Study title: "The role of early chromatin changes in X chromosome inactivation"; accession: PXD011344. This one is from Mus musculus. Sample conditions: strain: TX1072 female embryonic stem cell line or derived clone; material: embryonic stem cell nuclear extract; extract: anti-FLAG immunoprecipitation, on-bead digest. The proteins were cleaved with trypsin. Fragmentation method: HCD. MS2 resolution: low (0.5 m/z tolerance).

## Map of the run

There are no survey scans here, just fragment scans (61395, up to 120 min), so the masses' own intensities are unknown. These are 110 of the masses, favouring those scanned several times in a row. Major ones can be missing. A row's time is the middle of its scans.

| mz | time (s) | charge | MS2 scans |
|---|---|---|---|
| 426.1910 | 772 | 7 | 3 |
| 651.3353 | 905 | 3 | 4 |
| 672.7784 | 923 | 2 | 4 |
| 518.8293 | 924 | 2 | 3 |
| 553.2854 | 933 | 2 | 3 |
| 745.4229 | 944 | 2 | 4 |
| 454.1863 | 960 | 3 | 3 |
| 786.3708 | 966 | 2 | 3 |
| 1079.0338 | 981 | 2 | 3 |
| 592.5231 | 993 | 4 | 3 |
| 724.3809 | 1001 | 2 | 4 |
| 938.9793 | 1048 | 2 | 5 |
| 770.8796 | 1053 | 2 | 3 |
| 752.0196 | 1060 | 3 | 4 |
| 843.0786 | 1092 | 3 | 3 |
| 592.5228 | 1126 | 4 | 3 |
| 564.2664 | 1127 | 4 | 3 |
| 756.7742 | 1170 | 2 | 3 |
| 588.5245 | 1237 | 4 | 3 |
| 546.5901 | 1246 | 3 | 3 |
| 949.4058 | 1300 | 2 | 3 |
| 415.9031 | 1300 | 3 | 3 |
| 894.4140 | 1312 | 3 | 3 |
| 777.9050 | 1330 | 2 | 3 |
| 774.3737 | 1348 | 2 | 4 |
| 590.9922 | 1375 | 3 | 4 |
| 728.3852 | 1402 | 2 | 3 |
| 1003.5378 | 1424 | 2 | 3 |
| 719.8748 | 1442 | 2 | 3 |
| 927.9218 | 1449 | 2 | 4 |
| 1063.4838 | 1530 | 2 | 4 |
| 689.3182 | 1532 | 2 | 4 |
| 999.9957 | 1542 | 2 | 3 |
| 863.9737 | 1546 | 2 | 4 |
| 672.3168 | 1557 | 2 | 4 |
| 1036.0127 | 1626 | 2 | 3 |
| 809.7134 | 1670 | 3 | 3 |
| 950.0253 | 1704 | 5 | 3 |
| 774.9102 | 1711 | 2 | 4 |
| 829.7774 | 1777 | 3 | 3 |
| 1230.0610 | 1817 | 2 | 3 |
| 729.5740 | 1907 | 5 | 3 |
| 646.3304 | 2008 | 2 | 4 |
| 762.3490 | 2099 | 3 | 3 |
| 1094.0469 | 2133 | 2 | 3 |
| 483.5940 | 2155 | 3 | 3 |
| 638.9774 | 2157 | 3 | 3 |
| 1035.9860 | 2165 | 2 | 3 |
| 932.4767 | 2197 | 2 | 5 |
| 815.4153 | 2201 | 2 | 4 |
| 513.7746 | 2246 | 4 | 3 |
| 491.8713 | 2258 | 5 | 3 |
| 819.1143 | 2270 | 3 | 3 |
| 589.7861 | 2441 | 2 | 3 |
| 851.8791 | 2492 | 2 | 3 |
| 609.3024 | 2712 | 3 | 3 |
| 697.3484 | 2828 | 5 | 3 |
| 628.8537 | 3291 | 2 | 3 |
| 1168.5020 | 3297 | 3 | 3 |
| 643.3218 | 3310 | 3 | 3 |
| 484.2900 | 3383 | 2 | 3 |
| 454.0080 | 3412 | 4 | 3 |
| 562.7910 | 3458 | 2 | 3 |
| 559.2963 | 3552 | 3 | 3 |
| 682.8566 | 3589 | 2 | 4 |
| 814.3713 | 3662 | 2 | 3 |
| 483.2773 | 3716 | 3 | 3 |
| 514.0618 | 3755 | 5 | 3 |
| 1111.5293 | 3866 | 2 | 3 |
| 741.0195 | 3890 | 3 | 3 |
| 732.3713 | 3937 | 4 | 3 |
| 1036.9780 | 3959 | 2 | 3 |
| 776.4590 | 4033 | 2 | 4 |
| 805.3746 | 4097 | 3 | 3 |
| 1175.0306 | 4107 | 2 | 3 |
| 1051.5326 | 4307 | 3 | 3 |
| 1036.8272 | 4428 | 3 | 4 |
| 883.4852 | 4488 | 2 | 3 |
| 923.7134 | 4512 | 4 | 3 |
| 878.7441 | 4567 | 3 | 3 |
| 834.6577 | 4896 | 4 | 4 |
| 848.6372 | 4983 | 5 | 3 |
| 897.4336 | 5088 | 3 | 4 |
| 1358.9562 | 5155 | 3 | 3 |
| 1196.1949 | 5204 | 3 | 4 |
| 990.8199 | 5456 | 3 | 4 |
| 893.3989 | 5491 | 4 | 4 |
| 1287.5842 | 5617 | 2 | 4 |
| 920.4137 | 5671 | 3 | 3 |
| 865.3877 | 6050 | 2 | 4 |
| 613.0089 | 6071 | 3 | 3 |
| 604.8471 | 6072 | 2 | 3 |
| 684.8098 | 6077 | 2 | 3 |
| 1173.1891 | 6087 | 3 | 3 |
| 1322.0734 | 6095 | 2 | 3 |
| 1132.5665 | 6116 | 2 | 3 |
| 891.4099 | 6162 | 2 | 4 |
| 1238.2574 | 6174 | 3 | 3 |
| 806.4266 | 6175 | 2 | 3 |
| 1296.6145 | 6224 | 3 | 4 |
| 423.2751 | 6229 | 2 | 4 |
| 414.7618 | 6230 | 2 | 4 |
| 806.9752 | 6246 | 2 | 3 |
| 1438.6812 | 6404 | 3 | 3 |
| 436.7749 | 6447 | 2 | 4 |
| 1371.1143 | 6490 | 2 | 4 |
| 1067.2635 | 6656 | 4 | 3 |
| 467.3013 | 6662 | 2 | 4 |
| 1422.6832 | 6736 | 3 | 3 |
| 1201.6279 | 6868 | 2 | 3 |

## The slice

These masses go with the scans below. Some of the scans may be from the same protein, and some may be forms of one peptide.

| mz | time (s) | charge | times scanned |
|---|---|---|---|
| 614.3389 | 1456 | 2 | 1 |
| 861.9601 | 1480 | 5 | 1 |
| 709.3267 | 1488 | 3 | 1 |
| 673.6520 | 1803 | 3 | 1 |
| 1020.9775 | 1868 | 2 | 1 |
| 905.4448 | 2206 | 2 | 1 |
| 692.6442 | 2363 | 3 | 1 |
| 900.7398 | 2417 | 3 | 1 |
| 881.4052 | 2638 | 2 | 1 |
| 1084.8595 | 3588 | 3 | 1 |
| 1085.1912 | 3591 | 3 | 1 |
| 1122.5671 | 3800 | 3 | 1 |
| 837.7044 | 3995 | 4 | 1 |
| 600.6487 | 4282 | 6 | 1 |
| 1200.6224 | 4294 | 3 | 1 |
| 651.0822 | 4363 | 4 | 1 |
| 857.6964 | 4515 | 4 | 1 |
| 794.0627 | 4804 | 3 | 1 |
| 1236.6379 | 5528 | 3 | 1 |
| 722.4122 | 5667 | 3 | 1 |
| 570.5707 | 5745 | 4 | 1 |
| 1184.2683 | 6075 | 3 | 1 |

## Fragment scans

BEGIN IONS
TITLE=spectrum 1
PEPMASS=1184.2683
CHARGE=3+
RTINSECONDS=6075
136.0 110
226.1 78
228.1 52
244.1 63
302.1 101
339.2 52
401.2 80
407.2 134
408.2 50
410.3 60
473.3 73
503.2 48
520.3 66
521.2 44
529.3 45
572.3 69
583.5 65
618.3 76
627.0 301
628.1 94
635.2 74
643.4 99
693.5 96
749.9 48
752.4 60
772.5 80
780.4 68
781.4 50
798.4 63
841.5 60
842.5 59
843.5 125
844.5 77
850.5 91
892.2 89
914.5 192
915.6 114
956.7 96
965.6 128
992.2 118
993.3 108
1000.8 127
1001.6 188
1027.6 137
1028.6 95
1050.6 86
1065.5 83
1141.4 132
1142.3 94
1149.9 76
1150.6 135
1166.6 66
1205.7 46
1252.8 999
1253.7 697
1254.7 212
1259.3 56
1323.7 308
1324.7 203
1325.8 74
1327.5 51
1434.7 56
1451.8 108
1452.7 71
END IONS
Identified fragments: immonium Y = 136.0 | b2-H2O = 226.1 | b2 = 244.1 | b3 = 407.2 | b3 isotope = 408.2 | y4 = 473.3 | b4-NH3 = 503.2 | b4 = 520.3 | y5 = 572.3 | b5-NH3 = 618.3 | y12^2+ = 627.0 | b5 = 635.2 | y6 = 643.4 | y7 = 772.5 | b6-H2O = 780.4 | b6 = 798.4 | y8 = 843.5 | y8 isotope = 844.5 | b15^2+ = 850.5 | b16-H2O^2+ = 892.2 | y9 = 914.5 | y9 isotope = 915.6 | b17-H2O^2+ = 956.7 | b17^2+ = 965.6 | b18-H2O^2+ = 992.2 | b18^2+ = 1000.8 | y10 = 1027.6 | y10 isotope = 1028.6 | b19^2+ = 1050.6 | y12 = 1252.8 | y12 isotope = 1253.7 | y13 = 1323.7 | y13 isotope = 1324.7 | y14-NH3 = 1434.7 | y14 = 1451.8 | y14 isotope = 1452.7
Best hit: QDYIDYSDSGKNTLVTEAVQAPQLAAEAVNVIK
Confidence: confident
Other candidates: n/a

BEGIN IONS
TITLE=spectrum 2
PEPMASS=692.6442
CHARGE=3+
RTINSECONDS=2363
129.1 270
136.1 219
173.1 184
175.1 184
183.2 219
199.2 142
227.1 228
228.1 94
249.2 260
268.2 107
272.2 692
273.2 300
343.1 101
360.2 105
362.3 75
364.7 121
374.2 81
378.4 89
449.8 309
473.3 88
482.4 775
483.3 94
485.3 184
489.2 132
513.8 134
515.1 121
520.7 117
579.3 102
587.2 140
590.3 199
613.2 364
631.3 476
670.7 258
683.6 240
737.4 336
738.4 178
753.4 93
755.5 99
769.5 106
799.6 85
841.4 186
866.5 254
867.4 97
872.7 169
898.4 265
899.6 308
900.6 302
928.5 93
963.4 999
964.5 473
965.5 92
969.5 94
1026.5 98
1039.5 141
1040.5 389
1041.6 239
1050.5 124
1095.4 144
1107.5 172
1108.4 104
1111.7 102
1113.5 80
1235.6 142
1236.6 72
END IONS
Identified fragments: y1 = 175.1 | y3 = 360.2 | b3 = 362.3 | b7^2+ = 364.7 | b9^2+ = 449.8 | y8^2+ = 482.4 | b10^2+ = 485.3 | y4 = 489.2 | b11^2+ = 513.8 | y5 = 590.3 | b6-H2O = 613.2 | b6 = 631.3 | y6 = 737.4 | y6 isotope = 738.4 | b8 = 841.4 | y7 = 866.5 | y7 isotope = 867.4 | b9 = 898.4 | b11-H3PO4 = 928.5 | y8 = 963.4 | y8 isotope = 964.5 | b10 = 969.5 | b11 = 1026.5 | y9 = 1050.5 | y10 = 1107.5 | y10 isotope = 1108.4 | b12 = 1113.5 | y12 = 1235.6 | y12 isotope = 1236.6
Best hit: HGS(+79.97)PTAPIGAGSPEFTEQGR
Confidence: probable
Other candidates: n/a

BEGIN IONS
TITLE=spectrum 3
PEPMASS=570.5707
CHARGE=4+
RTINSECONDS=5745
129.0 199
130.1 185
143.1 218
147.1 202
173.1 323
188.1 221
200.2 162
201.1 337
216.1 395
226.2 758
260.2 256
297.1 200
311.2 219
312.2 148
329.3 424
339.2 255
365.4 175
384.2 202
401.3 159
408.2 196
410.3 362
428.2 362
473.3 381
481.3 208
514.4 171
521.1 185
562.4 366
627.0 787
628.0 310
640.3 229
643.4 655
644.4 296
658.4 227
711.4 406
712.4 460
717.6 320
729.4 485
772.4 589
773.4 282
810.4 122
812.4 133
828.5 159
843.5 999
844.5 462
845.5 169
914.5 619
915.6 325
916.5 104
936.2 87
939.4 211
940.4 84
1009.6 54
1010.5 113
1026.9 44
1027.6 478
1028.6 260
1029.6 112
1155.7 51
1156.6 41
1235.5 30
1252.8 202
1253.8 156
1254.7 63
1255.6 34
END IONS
Compared with scan 1, this peptide measures about 1271.53 Da lighter. The peaks in common include scan 1's y4, y6, y7, y8, y9, y10 and y12. Moved by the same mass, divided by the ion's charge: that scan's b18^2+ to 365.4 (b7^2+ here).
Identified fragments: y1-H2O = 129.0 | y1 = 147.1 | a2 = 188.1 | b2 = 216.1 | y2 = 260.2 | b3-H2O = 311.2 | b3 = 329.3 | b7^2+ = 365.4 | b4 = 428.2 | y4 = 473.3 | y10^2+ or b10^2+ = 514.4 | y12^2+ or b12^2+ = 627.0 | b6-H2O = 640.3 | y6 = 643.4 | y6 isotope = 644.4 | b6 = 658.4 | b7-H2O = 711.4 | b7 = 729.4 | y7 = 772.4 | y7 isotope = 773.4 | b8 = 828.5 | y8 = 843.5 | y8 isotope = 844.5 | y9 = 914.5 | y9 isotope = 915.6 | b9-NH3 = 939.4 | b9-NH3 isotope = 940.4 | y10 = 1027.6 | y10 isotope = 1028.6 | y11 = 1155.7 | y11 isotope = 1156.6 | b12-NH3 = 1235.5 | y12 = 1252.8 | y12 isotope = 1253.8
Best hit: NTLVTEAVQAPQLAAEAVNVIK
Confidence: confident
Other candidates: n/a

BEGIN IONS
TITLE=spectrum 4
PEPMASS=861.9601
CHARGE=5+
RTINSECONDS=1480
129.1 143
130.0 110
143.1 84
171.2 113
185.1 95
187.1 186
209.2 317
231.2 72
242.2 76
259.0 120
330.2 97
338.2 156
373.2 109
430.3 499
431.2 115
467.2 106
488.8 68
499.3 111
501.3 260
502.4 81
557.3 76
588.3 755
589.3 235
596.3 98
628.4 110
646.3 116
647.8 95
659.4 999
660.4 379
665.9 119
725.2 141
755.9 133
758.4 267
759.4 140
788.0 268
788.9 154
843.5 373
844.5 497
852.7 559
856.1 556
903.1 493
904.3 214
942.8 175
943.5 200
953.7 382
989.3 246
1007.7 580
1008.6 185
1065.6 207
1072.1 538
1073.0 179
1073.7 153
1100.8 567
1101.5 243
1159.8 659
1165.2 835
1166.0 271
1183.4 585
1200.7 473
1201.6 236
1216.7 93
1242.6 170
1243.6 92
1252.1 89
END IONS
Identified fragments: nothing assigned
Best hit: unknown

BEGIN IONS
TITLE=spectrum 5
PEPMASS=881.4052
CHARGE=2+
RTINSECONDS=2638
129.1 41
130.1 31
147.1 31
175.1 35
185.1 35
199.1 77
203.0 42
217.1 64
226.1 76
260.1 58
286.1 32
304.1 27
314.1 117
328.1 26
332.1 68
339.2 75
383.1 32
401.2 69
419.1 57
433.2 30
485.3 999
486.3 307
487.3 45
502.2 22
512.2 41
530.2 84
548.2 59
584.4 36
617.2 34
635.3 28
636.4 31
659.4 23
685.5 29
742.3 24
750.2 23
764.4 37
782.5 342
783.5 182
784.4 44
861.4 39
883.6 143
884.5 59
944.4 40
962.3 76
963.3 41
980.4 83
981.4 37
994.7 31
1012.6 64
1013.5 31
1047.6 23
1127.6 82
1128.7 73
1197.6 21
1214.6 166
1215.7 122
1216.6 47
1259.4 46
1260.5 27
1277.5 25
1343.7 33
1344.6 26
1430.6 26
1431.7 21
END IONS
Identified fragments: y1-H2O = 129.1 | y1 = 147.1 | a2 = 175.1 | b2-H2O = 185.1 | b2 = 203.0 | y2 = 260.1 | a3 = 304.1 | b3-H2O = 314.1 | b3 = 332.1 | b4-H2O = 401.2 | b4 = 419.1 | y4 = 485.3 | y4 isotope = 486.3 | b5-H2O = 530.2 | b5 = 548.2 | y5 = 584.4 | b6-H2O = 617.2 | b6 = 635.3 | y6 = 685.5 | b7 = 750.2 | y7-H2O = 764.4 | y7 = 782.5 | y7 isotope = 783.5 | b8-H2O = 861.4 | y8 = 883.6 | y8 isotope = 884.5 | b9-H2O = 962.3 | b9-H2O isotope = 963.3 | b9 = 980.4 | b9 isotope = 981.4 | y9 = 1012.6 | y9 isotope = 1013.5 | y10 = 1127.6 | y10 isotope = 1128.7 | y11-NH3 = 1197.6 | y11 = 1214.6 | y11 isotope = 1215.7 | b12 = 1277.5 | y12 = 1343.7 | y12 isotope = 1344.6 | y13 = 1430.6 | y13 isotope = 1431.7
Best hit: DSESESDETPTVPQLK
Confidence: confident
Other candidates: n/a

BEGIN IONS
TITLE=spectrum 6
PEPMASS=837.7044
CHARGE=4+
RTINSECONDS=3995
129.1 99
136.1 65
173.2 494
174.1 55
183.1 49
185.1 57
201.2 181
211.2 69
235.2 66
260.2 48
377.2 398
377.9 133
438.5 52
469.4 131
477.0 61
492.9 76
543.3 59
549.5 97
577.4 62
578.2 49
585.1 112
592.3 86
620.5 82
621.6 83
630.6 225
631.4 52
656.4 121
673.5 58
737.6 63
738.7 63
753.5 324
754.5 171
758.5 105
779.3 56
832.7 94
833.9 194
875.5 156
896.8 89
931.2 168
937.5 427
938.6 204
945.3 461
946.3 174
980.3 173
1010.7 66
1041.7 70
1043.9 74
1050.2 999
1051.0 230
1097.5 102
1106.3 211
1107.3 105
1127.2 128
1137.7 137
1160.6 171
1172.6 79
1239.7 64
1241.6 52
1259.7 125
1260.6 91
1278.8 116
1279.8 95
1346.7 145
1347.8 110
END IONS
Identified fragments: a2 = 173.2 | b2-H2O = 183.1 | b2 = 201.2 | y7^2+ = 377.2 | y9^2+ = 469.4 | b12^2+ or y18^3+ = 630.6 | y6 = 656.4 | y7 = 753.5 | y7 isotope = 754.5 | y22^3+ = 758.5 | y17^2+ = 896.8 | y9 or b18^2+ = 937.5 | y18^2+ = 945.3 | y28^3+ or y19-NH3^2+ = 980.3 | b20^2+ = 1050.2 | y11-H2O = 1160.6 | b11 = 1172.6 | b12-H2O = 1241.6 | b12 = 1259.7 | b12 isotope = 1260.6 | y25^2+ = 1278.8 | y13 = 1346.7 | y13 isotope = 1347.8
Best hit: TVPLFPHPSVPSLSPTESKPALQPSPPTSPVR
Confidence: probable
Other candidates: n/a

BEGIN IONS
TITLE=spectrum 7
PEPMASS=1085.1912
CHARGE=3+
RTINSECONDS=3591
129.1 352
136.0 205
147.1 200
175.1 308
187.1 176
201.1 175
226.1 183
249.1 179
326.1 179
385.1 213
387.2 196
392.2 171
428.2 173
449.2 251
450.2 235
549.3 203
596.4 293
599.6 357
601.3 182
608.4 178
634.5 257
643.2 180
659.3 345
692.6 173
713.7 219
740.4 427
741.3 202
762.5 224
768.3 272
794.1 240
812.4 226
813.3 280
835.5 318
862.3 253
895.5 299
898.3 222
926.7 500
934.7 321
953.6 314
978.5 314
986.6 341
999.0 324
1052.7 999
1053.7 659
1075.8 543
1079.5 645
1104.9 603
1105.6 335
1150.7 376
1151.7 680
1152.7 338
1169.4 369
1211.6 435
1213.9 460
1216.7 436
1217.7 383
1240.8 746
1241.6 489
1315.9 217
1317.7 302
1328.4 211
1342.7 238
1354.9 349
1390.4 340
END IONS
Identified fragments: a2 or y1-H2O = 129.1 | immonium Y = 136.0 | y1 = 147.1 | y5 = 643.2 | b7 = 659.3 | y6 = 740.4 | y6 isotope = 741.3 | b9-H2O = 812.4 | b9-NH3 = 813.3 | y17^2+ = 999.0 | y10 = 1216.7 | y10 isotope = 1217.7 | y22^2+ = 1240.8 | y11 = 1317.7 | y24^2+ = 1354.9 | y25^2+ = 1390.4
Best hit: GVVSMANNGPNTNGSQFFITYGKQPHLDMK via the M+1 peak
Confidence: likely
Other candidates: GVVSMANNGPNTN(+0.98)GSQFFITYGKQPHLDMK, unlikely
The extra dalton could be deamidation or an isotope peak.

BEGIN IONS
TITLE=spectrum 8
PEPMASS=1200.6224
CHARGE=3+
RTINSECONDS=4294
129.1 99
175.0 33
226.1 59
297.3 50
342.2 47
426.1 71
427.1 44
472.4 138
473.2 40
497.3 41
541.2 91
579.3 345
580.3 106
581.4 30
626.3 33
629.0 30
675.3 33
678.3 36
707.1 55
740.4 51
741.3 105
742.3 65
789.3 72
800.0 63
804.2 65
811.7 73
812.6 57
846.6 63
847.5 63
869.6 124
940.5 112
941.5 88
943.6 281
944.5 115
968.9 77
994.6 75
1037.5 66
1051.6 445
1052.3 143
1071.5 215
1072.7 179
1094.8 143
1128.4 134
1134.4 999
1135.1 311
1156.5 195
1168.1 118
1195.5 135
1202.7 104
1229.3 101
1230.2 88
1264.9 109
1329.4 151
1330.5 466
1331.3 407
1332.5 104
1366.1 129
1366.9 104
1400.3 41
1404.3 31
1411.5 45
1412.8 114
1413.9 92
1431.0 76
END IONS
Identified fragments: y1 = 175.0 | b3 = 297.3 | b4 = 426.1 | y9^2+ = 472.4 | b5 = 497.3 | y5 = 579.3 | y5 isotope = 580.3 | b6 = 626.3 | y6 = 678.3 | y13^2+ = 707.1 | b7 = 741.3 | b7 isotope = 742.3 | b15^2+ = 800.0 | y8 = 846.6 | y9 = 943.6 | y9 isotope = 944.5 | y10 = 1071.5 | y10 isotope = 1072.7 | b20^2+ = 1094.8 | y31^3+ = 1134.4 | b23^2+ = 1264.9 | b24^2+ = 1329.4 | y24^2+ = 1330.5 | y25^2+ = 1366.1 | y13 = 1412.8 | y13 isotope = 1413.9
Best hit: AKPQ(+0.98)AEDEAPPRPPLPELYSPEDQPPAVPPLPR
Confidence: possible
Other candidates: AKPQAEDEAPPRPPLPELYSPEDQPPAVPPLPR via the M+1 peak, unlikely; AKPQAEDEAPPRPPLPELYSPEDQ(+0.98)PPAVPPLPR, unlikely

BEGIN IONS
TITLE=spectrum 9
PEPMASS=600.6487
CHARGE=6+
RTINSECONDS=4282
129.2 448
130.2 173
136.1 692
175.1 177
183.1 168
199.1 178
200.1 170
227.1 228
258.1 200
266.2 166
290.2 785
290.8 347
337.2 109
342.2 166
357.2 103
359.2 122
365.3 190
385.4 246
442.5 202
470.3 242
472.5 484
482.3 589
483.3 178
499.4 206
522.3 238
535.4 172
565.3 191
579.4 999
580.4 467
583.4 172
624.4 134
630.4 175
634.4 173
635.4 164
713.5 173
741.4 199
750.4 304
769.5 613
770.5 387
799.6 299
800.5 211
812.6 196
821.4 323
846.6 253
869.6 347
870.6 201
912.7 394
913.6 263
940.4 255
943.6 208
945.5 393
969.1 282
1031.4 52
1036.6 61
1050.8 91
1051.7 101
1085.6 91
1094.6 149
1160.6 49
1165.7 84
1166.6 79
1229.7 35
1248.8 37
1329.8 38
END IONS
Identified fragments: immonium Y = 136.1 | y1 = 175.1 | b2-NH3 = 183.1 | y5^2+ = 290.2 | y3 = 385.4 | y9^2+ = 472.5 | y4 = 482.3 | y4 isotope = 483.3 | y5 = 579.4 | y5 isotope = 580.4 | y14^2+ = 750.4 | b15^2+ = 799.6 | y8 = 846.6 | b8 = 869.6 | b8 isotope = 870.6 | b17^2+ = 912.7 | b9 = 940.4 | y9 = 943.6 | b18^2+ = 969.1 | b19^2+ = 1050.8
Best hit: AKPQAEDEAPPRPPLPELYSPEDQPPAVPPLPR
Confidence: probable
Other candidates: n/a

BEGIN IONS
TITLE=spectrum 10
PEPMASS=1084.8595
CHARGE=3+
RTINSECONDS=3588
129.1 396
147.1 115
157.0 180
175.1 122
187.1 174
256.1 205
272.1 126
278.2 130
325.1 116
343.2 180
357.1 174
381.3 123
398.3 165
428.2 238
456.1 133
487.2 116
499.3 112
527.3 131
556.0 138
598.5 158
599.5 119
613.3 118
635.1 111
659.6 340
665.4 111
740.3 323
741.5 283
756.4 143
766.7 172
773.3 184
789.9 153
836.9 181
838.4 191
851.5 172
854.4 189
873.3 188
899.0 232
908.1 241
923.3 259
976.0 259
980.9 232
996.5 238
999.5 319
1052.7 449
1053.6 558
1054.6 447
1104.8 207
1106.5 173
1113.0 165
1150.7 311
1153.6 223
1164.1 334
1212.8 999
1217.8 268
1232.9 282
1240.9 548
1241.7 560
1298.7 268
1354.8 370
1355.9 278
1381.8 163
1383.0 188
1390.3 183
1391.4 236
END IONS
Identified fragments: a2 or y1-H2O = 129.1 | y1 = 147.1 | b2 = 157.0 | b3 = 256.1 | y2 = 278.2 | b4-H2O = 325.1 | b4 = 343.2 | b6-H2O or y9^2+ = 527.3 | y11^2+ or b7 = 659.6 | y6 = 740.3 | b8 = 773.3 | b17^2+ = 838.4 | y7-NH3 = 851.5 | y8 = 996.5 | y17^2+ = 999.5 | y9 = 1053.6 | y9 isotope = 1054.6 | y19^2+ = 1106.5 | y22^2+ = 1240.9 | y24^2+ = 1354.8 | y25^2+ = 1390.3
Best hit: GVVSMANNGPNTNGSQFFITYGKQPHLDMK
Confidence: probable
Other candidates: n/a

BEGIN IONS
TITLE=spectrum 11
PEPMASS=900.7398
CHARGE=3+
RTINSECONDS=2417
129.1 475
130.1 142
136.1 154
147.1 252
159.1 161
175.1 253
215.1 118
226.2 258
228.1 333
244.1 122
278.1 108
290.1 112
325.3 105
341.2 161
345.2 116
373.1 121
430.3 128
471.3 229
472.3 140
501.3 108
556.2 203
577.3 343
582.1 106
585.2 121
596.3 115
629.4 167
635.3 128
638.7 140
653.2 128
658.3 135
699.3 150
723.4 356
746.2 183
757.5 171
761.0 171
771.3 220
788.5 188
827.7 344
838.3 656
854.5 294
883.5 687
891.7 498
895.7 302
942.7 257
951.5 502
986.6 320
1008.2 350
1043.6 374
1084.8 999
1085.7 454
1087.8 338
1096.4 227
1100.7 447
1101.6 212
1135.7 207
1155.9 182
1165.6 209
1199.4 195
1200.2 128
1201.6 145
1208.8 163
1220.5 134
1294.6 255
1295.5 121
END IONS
Identified fragments: y1-H2O = 129.1 | immonium Y = 136.1 | y1 = 147.1 | y2 = 278.1 | a4 = 345.2 | b4 = 373.1 | b5 = 501.3 | y5 = 577.3 | a7 = 658.3 | y22^3+ = 838.3 | y16^2+ = 942.7 | y17^2+ = 1008.2 | y18^2+ = 1043.6 | y9 = 1096.4 | y19^2+ = 1100.7 | y11 = 1294.6 | y11 isotope = 1295.5
Best hit: MGPSQNAMVQHPQPTPMYQPSDMK
Confidence: probable
Other candidates: n/a

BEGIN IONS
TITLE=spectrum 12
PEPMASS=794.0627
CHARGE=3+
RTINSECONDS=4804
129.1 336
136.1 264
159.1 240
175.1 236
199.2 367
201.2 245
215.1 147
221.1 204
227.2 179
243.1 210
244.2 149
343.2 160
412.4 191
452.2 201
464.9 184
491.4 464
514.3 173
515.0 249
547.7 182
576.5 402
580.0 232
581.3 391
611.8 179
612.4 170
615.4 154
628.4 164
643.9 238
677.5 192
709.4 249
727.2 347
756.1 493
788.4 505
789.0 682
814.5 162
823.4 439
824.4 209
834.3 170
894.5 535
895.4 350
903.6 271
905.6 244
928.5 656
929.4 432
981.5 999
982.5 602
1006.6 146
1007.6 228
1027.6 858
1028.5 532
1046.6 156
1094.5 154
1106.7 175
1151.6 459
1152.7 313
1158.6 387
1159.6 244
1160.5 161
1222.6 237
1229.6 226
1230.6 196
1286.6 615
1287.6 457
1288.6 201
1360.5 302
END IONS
Identified fragments: immonium Y = 136.1 | immonium W = 159.1 | y1 = 175.1 | a2 = 201.2 | y6^2+ = 412.4 | y3 = 452.2 | b7^2+ = 464.9 | y8^2+ = 491.4 | b8^2+ = 514.3 | y9^2+ = 547.7 | y10^2+ = 576.5 | b9^2+ = 580.0 | y4 = 581.3 | y11^2+ = 611.8 | b10^2+ = 615.4 | b11^2+ or b17^3+ = 643.9 | y12^2+ = 677.5 | y5 = 709.4 | y13^2+ = 727.2 | y19^3+ = 756.1 | precursor-H2O^3+ = 788.4 | y6 = 823.4 | y6 isotope = 824.4 | y7 = 894.5 | y7 isotope = 895.4 | y16^2+ = 905.6 | b7 = 928.5 | b7 isotope = 929.4 | y8 = 981.5 | y8 isotope = 982.5 | b8 = 1027.6 | b8 isotope = 1028.5 | y9 = 1094.5 | y10 = 1151.6 | y10 isotope = 1152.7 | b9 = 1158.6 | b9 isotope = 1159.6 | y11 = 1222.6 | b10 = 1229.6 | b10 isotope = 1230.6 | b11 = 1286.6 | b11 isotope = 1287.6
Best hit: DLWRIEDVMAGLSANKENYR
Confidence: confident
Other candidates: n/a

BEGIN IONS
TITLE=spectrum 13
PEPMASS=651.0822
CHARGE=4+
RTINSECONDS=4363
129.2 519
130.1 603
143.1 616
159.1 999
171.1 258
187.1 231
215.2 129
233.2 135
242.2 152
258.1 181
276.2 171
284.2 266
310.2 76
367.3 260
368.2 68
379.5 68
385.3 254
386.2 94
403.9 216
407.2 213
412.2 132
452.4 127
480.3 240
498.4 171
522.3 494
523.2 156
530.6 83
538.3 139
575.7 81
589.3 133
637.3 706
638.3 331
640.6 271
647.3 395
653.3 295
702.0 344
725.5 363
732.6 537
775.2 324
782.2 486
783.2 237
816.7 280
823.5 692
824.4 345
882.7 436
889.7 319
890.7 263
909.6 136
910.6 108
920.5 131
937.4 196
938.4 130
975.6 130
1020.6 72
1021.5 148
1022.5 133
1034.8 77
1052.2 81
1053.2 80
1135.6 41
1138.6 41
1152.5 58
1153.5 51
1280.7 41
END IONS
Identified fragments: y1-H2O = 129.2 | b2 = 143.1 | b7 = 725.5 | y15^2+ = 782.2 | y17^2+ = 882.7 | b9 = 909.6 | b10-NH3 = 1021.5 | y20^2+ = 1052.2 | y22^2+ = 1152.5 | y12 = 1280.7
Best hit: AARAELLLAEEPGFLVGEDGEDTAK
Confidence: possible
Other candidates: n/a

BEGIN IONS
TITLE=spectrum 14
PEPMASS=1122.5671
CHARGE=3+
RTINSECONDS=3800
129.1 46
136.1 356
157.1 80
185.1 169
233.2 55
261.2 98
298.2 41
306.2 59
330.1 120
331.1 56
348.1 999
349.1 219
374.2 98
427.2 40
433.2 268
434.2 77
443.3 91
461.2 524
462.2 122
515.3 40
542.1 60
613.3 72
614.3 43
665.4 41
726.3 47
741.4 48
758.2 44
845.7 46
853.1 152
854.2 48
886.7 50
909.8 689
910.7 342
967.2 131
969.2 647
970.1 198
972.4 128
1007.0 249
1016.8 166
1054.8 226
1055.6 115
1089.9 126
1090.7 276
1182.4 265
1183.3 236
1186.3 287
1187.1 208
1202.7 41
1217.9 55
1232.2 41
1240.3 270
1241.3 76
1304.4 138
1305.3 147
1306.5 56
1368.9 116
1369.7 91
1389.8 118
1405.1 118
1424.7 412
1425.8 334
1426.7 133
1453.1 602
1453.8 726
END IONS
Identified fragments: y1-H2O = 129.1 | immonium Y = 136.1 | a2 = 157.1 | b2 = 185.1 | b3-H2O or y3-NH3 = 330.1 | b3 = 348.1 | a4 = 433.2 | b4-H2O = 443.3 | b4 = 461.2 | b4 isotope = 462.2 | y5-H2O = 613.3 | b7 = 758.2 | y17^2+ = 909.8 | y27^3+ = 969.2 | y28^3+ = 1007.0 | y19^2+ = 1016.8 | y20^2+ = 1090.7 | y22^2+ = 1182.4 | b11 = 1186.3 | b11 isotope = 1187.1 | y23^2+ = 1240.3 | y24^2+ = 1304.4 | y25^2+ = 1368.9 | y26^2+ = 1405.1 | y27^2+ = 1453.1
Best hit: SPYLPAEEDALFVDLPGGPRGQ(+0.98)QAQPQRAEK
Confidence: possible
Other candidates: SPYLPAEEDALFVDLPGGPRGQQ(+0.98)AQPQRAEK, unlikely; SPYLPAEEDALFVDLPGGPRGQQAQPQRAEK via the M+1 peak, unlikely; SPYLPAEEDALFVDLPGGPRGQQAQ(+0.98)PQRAEK, unlikely

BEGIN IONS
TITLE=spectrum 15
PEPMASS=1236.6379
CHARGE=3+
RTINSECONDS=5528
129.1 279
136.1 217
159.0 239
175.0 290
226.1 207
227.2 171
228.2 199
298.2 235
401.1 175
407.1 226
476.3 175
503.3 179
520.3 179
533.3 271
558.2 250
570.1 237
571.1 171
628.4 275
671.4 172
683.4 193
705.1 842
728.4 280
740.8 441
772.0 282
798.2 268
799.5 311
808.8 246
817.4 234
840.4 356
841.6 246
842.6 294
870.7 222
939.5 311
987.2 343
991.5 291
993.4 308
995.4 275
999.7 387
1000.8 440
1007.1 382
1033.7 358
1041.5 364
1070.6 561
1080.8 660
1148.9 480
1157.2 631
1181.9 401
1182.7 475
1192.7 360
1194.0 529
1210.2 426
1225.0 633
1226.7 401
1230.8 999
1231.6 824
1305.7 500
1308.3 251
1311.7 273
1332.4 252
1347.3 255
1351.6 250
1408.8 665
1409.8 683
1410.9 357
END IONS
Identified fragments: immonium Y = 136.1 | y1 = 175.0 | b2-H2O = 226.1 | b3 = 407.1 | b4-NH3 = 503.3 | b4 = 520.3 | y13^2+ = 705.1 | y6 = 728.4 | y14^2+ or y21^3+ = 740.8 | b6 = 798.2 | y7 = 799.5 | y9 = 999.7 | y10 = 1070.6 | y33^3+ = 1194.0 | y12 = 1311.7 | y13 = 1408.8 | y13 isotope = 1409.8
Best hit: QDYIDYSDSGKNTLVTEAVQAPQLAAEAVNVIKR via the M+1 peak
Confidence: probable
Other candidates: n/a

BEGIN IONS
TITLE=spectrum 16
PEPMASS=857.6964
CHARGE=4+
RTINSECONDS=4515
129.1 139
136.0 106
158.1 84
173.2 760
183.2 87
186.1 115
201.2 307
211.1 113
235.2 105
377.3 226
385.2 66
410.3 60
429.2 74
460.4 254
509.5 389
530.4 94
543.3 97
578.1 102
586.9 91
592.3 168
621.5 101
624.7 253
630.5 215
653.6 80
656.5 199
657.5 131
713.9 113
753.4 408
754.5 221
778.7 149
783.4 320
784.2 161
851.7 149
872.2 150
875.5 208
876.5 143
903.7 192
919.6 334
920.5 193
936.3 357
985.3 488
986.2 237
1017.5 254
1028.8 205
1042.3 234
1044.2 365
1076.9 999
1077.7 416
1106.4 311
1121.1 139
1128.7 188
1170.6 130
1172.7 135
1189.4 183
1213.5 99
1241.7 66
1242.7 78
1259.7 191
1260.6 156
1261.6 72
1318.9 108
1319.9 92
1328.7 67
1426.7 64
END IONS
Relative to scan 6, the neutral mass is about 79.97 Da heavier. Shared peaks include scan 6's b2, b11, b12, y6, y7 and y7^2+. Moved by the same mass, divided by the ion's charge: that scan's y9^2+ to 509.5, y13 to 1426.7, y18^2+ to 985.3, y25^2+ to 1318.9.
Identified fragments: y1-NH3 = 158.1 | a2 = 173.2 | b2-H2O = 183.2 | y3^2+ = 186.1 | b2 = 201.2 | y7^2+ = 377.3 | y9-H3PO4^2+ = 460.4 | y9^2+ = 509.5 | a5 = 530.4 | b11^2+ = 586.9 | y17^3+ or y18-H3PO4^3+ = 624.7 | b12^2+ = 630.5 | y19-H3PO4^3+ = 653.6 | y6 = 656.5 | y13^2+ = 713.9 | y7 = 753.4 | y7 isotope = 754.5 | y9-H3PO4 = 919.6 | y18-H3PO4^2+ or y17^2+ = 936.3 | y18^2+ = 985.3 | y9 = 1017.5 | y19^2+ = 1028.8 | y29^3+ or y30-H3PO4^3+ = 1044.2 | y21^2+ = 1128.7 | b11 = 1172.7 | b12-NH3 = 1242.7 | b12 = 1259.7 | b12 isotope = 1260.6 | y25^2+ = 1318.9 | y13-H3PO4 = 1328.7 | y13 = 1426.7
Best hit: TVPLFPHPSVPSLSPTESKPALQPS(+79.97)PPTSPVR
Confidence: probable
Other candidates: n/a

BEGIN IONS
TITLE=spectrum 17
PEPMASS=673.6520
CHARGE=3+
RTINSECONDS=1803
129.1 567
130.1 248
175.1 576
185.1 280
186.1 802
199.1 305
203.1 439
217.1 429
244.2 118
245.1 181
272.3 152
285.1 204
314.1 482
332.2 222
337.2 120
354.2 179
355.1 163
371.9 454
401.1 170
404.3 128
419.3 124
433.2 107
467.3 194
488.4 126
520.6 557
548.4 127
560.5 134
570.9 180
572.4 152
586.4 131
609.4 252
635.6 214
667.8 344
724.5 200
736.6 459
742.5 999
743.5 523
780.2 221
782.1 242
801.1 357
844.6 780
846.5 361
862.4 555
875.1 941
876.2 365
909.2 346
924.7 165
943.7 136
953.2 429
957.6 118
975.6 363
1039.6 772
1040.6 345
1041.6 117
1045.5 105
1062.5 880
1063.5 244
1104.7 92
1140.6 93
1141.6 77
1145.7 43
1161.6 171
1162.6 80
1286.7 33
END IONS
Compared with scan 5, this peptide measures about 257.14 Da heavier. Shared peaks include scan 5's b2, b3, b4 and b5. Shifted by that mass: scan 5's y1 to 404.3 (y3 here), y4 to 742.5 (y6 here), y7 to 1039.6 (y9 here), y8 to 1140.6 (y10 here).
Identified fragments: y1-H2O = 129.1 | a2 = 175.1 | b2-H2O = 185.1 | b2 = 203.1 | b3-H2O = 314.1 | b3 = 332.2 | y6^2+ = 371.9 | b4-H2O = 401.1 | y3 = 404.3 | b4 = 419.3 | y9^2+ = 520.6 | b5 = 548.4 | y10^2+ = 570.9 | y11^2+ or y17^3+ = 635.6 | precursor-H2O^3+ = 667.8 | y6-H2O = 724.5 | y13^2+ = 736.6 | y6 = 742.5 | y6 isotope = 743.5 | y14^2+ = 801.1 | y15^2+ = 844.6 | y16^2+ = 909.2 | y8-H2O = 924.7 | y9 = 1039.6 | y9 isotope = 1040.6 | y10 = 1140.6 | y10 isotope = 1141.6
Best hit: DSESESDETPTVPQLKEK
Confidence: confident
Other candidates: n/a

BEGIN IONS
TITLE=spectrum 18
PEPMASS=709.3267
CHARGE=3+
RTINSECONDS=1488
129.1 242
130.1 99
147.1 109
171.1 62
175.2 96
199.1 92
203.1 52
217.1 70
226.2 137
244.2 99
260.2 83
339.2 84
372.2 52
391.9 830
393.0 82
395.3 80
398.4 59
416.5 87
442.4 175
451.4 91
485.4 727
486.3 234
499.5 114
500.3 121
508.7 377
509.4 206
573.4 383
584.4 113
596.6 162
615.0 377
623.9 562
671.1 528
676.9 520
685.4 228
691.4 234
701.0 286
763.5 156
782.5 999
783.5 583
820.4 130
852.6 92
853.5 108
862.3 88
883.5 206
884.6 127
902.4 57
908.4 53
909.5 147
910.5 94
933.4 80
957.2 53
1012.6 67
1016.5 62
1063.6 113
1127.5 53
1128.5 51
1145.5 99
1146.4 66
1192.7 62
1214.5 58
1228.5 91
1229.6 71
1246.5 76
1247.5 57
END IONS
Identified fragments: y1-H2O = 129.1 | y1 = 147.1 | b4^2+ = 244.2 | y2 = 260.2 | a3 = 372.2 | y7^2+ = 391.9 | y8^2+ = 442.4 | b8-H3PO4^2+ = 451.4 | y4 = 485.4 | y4 isotope = 486.3 | b8^2+ = 500.3 | b9-H3PO4^2+ = 508.7 | b10-H3PO4^2+ = 573.4 | y5 = 584.4 | b11-H3PO4^2+ = 623.9 | precursor-H3PO4^3+ = 676.9 | y6 = 685.4 | y7 = 782.5 | y7 isotope = 783.5 | y14^2+ = 820.4 | y8 = 883.5 | y8 isotope = 884.6 | y9 = 1012.6 | b9-H3PO4 = 1016.5 | y10 = 1127.5 | b10-H3PO4 = 1145.5 | b10-H3PO4 isotope = 1146.4 | y11 = 1214.5 | b11-H3PO4 = 1246.5 | b11-H3PO4 isotope = 1247.5
Best hit: KRDSES(+79.97)ESDETPTVPQLK
Confidence: possible
Other candidates: KRDSESES(+79.97)DETPTVPQLK, unlikely; KRDS(+79.97)ESESDETPTVPQLK, unlikely
Same sequence; the site is what is uncertain.

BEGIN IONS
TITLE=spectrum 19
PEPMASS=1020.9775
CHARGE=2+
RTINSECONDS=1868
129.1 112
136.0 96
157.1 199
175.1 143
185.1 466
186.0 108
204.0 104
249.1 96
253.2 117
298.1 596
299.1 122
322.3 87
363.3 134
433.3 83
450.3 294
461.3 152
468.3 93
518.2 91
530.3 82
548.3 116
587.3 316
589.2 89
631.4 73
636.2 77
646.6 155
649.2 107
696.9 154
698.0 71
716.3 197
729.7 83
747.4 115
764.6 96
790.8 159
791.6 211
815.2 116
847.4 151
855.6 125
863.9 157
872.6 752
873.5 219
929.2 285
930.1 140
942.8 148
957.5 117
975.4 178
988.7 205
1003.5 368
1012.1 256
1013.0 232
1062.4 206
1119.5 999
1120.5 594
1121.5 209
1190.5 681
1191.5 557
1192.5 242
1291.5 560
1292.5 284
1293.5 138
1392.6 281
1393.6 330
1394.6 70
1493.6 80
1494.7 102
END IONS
Identified fragments: immonium Y = 136.0 | a2 or y1-H2O = 157.1 | y1 = 175.1 | b2 = 185.1 | b3 = 298.1 | y3 = 363.3 | a4 = 433.3 | y4 = 450.3 | b4 = 461.3 | b5-H2O = 530.3 | b5 = 548.3 | y5 = 587.3 | b6-H2O = 631.4 | y13^2+ = 696.9 | y6 = 716.3 | y14^2+ = 747.4 | y15^2+ = 790.8 | y7 = 847.4 | y16^2+ = 872.6 | y17^2+ = 929.2 | y8-H2O = 957.5 | y8 = 975.4 | precursor-H2O^2+ = 1012.1 | y9 = 1062.4 | y10 = 1119.5 | y10 isotope = 1120.5 | y11 = 1190.5 | y11 isotope = 1191.5 | y12 = 1291.5 | y12 isotope = 1292.5 | y13 = 1392.6 | y14 = 1493.6
Best hit: ALIYSTTTAGSQMEHSGMR
Confidence: confident
Other candidates: n/a

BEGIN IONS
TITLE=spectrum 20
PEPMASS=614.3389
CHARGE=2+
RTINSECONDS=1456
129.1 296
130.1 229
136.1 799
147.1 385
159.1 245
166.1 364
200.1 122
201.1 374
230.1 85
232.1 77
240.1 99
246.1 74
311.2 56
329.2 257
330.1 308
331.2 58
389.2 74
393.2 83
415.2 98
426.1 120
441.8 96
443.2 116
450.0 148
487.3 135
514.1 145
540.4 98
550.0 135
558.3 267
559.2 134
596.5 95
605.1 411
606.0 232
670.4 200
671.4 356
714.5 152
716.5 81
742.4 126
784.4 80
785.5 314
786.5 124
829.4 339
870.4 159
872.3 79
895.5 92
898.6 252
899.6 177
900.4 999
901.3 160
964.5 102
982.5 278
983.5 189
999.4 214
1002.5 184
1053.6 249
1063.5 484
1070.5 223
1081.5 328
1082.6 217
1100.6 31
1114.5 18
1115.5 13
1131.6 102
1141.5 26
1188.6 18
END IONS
Identified fragments: b2 = 201.1 | y3-H2O = 311.2 | y3 = 329.2 | b3 = 330.1 | y8^2+ = 393.2 | a4 = 415.2 | b4 = 443.2 | y9^2+ = 450.0 | y5 = 487.3 | precursor-H2O^2+ = 605.1 | y8 = 785.5 | y8 isotope = 786.5 | y9 = 898.6 | b11 = 1053.6
Best hit: ISELLQGSAGPR
Confidence: probable
Other candidates: n/a

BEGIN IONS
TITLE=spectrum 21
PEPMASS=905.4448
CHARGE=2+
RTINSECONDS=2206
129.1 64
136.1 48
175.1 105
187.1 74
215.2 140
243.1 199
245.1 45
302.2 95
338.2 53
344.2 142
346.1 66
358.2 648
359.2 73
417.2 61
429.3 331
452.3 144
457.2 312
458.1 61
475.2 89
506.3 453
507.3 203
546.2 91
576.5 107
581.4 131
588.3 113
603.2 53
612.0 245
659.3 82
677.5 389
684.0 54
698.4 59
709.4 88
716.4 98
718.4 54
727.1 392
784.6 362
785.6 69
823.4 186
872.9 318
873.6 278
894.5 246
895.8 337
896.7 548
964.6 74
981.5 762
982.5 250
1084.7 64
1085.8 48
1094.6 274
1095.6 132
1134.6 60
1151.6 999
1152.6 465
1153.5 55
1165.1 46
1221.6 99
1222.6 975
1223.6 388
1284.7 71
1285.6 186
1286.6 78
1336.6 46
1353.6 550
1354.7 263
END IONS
Against scan 12, the neutral mass is about 570.29 Da lighter. Recurring here: scan 12's y8, y9, y10, y10^2+, y11, y11^2+, y12^2+ and y13^2+. Shifted by that mass: that scan's b7 to 358.2 (b3 here), b8 to 457.2 (b4 here), b9 to 588.3 (b5 here), b10 to 659.3 (b6 here), b11 to 716.4 (b7 here).
Identified fragments: immonium Y = 136.1 | y1 = 175.1 | a2 = 215.2 | b2 = 243.1 | y2 = 338.2 | b3 = 358.2 | b3 isotope = 359.2 | a4 = 429.3 | y3 = 452.3 | b4 = 457.2 | b4 isotope = 458.1 | y10^2+ = 576.5 | y4 = 581.4 | b5 = 588.3 | y11^2+ = 612.0 | b6 = 659.3 | y12^2+ = 677.5 | b7-H2O = 698.4 | y5 = 709.4 | b7 = 716.4 | y13^2+ = 727.1 | y14^2+ = 784.6 | y6 = 823.4 | y7 = 894.5 | precursor-H2O^2+ = 896.7 | y8 = 981.5 | y8 isotope = 982.5 | b11-NH3 = 1084.7 | b11-NH3 isotope = 1085.8 | y9 = 1094.6 | y9 isotope = 1095.6 | y10-NH3 = 1134.6 | y10 = 1151.6 | y10 isotope = 1152.6 | y11 = 1222.6 | y11 isotope = 1223.6 | y12-NH3 = 1336.6 | y12 = 1353.6 | y12 isotope = 1354.7
Best hit: IEDVMAGLSANKENYR
Confidence: confident
Other candidates: n/a

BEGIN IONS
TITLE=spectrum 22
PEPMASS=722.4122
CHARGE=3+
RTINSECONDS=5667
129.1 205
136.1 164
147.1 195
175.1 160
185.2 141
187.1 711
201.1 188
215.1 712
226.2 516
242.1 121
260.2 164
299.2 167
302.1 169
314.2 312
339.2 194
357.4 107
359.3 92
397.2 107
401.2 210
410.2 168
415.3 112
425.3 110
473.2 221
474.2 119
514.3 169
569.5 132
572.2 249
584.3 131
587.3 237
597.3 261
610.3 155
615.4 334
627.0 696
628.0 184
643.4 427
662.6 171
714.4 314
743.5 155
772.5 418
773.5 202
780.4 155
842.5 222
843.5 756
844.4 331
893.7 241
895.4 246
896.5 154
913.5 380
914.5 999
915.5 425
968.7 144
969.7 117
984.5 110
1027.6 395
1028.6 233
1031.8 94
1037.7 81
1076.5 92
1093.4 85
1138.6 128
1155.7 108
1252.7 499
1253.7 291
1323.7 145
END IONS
Compared with scan 3, this peptide measures about 114.04 Da lighter. Recurring here: scan 3's y4, y6, y7, y8, y9, y10, y11 and y12. Shifted by that mass: scan 3's b3 to 215.1 (b2 here), b4 to 314.2 (b3 here), b7 to 615.4 (b6 here), b8 to 714.4 (b7 here).
Identified fragments: y1-H2O = 129.1 | y1 = 147.1 | a2 = 187.1 | b2 = 215.1 | y2-H2O = 242.1 | y2 = 260.2 | b3 = 314.2 | y3 = 359.3 | b4-H2O = 397.2 | b4 = 415.3 | y4 = 473.2 | y10^2+ = 514.3 | y11-H2O^2+ or b11^2+ = 569.5 | b6-H2O = 597.3 | b6 = 615.4 | y12^2+ = 627.0 | y6 = 643.4 | y13^2+ = 662.6 | b7 = 714.4 | y7 = 772.5 | y7 isotope = 773.5 | b8 = 842.5 | y8 = 843.5 | y8 isotope = 844.4 | b9 = 913.5 | y9 = 914.5 | y9 isotope = 915.5 | y10 = 1027.6 | y10 isotope = 1028.6 | b11 = 1138.6 | y11 = 1155.7 | y12 = 1252.7 | y12 isotope = 1253.7 | y13 = 1323.7
Best hit: TLVTEAVQAPQLAAEAVNVIK
Confidence: confident
Other candidates: n/a

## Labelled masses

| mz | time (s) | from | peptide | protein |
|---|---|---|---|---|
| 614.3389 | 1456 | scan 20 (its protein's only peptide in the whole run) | ISELLQGSAGPR | Kif26b (rests on one peptide) |
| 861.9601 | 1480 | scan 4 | unknown | - |
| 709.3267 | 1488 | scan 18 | KRDSES(+79.97)ESDETPTVPQLK (site uncertain) | Dkc1 |
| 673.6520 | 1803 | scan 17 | DSESESDETPTVPQLKEK | Dkc1 |
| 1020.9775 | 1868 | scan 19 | ALIYSTTTAGSQMEHSGMR | Plekha7 |
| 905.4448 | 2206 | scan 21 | IEDVMAGLSANKENYR | Plekha7 |
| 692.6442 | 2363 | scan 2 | HGS(+79.97)PTAPIGAGSPEFTEQGR | Plekha7 |
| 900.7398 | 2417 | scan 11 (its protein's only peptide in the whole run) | MGPSQNAMVQHPQPTPMYQPSDMK | Ncoa3 (rests on one peptide) |
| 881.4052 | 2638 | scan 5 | DSESESDETPTVPQLK | Dkc1 |
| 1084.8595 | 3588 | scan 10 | GVVSMANNGPNTNGSQFFITYGKQPHLDMK | Ppil3 |
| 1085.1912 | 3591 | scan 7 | GVVSMANNGPNTNGSQFFITYGKQPHLDMK via the M+1 peak (uncertain) | Ppil3 |
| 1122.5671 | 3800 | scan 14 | SPYLPAEEDALFVDLPGGPRGQ(+0.98)QAQPQRAEK (only a guess) | Plekha7, if the peptide is right |
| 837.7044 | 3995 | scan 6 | TVPLFPHPSVPSLSPTESKPALQPSPPTSPVR | Plekha7 |
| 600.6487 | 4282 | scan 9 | AKPQAEDEAPPRPPLPELYSPEDQPPAVPPLPR | Plekha7 |
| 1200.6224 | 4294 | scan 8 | AKPQ(+0.98)AEDEAPPRPPLPELYSPEDQPPAVPPLPR (modification uncertain) | Plekha7 |
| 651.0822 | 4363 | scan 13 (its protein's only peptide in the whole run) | AARAELLLAEEPGFLVGEDGEDTAK (uncertain) | Wdr46, if the peptide is right (rests on one peptide) |
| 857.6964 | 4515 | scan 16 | TVPLFPHPSVPSLSPTESKPALQPS(+79.97)PPTSPVR | Plekha7 |
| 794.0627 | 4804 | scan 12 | DLWRIEDVMAGLSANKENYR | Plekha7 |
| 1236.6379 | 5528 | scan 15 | QDYIDYSDSGKNTLVTEAVQAPQLAAEAVNVIKR via the M+1 peak | Dkc1 |
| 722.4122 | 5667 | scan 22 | TLVTEAVQAPQLAAEAVNVIK | Dkc1 |
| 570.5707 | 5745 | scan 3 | NTLVTEAVQAPQLAAEAVNVIK | Dkc1 |
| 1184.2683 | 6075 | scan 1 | QDYIDYSDSGKNTLVTEAVQAPQLAAEAVNVIK | Dkc1 |

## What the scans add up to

- Scans 1, 3, 5, 15, 17, 18 and 22: 7 peptides of H/ACA ribonucleoprotein complex subunit DKC1 (Dkc1, Q9ESX5). These scans cover residues 414-467 of its 509 residues.
- Scans 2, 6, 8, 9, 12, 16, 19 and 21: 6 peptides of Pleckstrin homology domain-containing family A member 7 (Plekha7, Q3UIL6). These scans cover residues 239-257, 531-550, 808-827, 840-871 and 908-940 of its 1118 residues. Scan 14 may belong here too.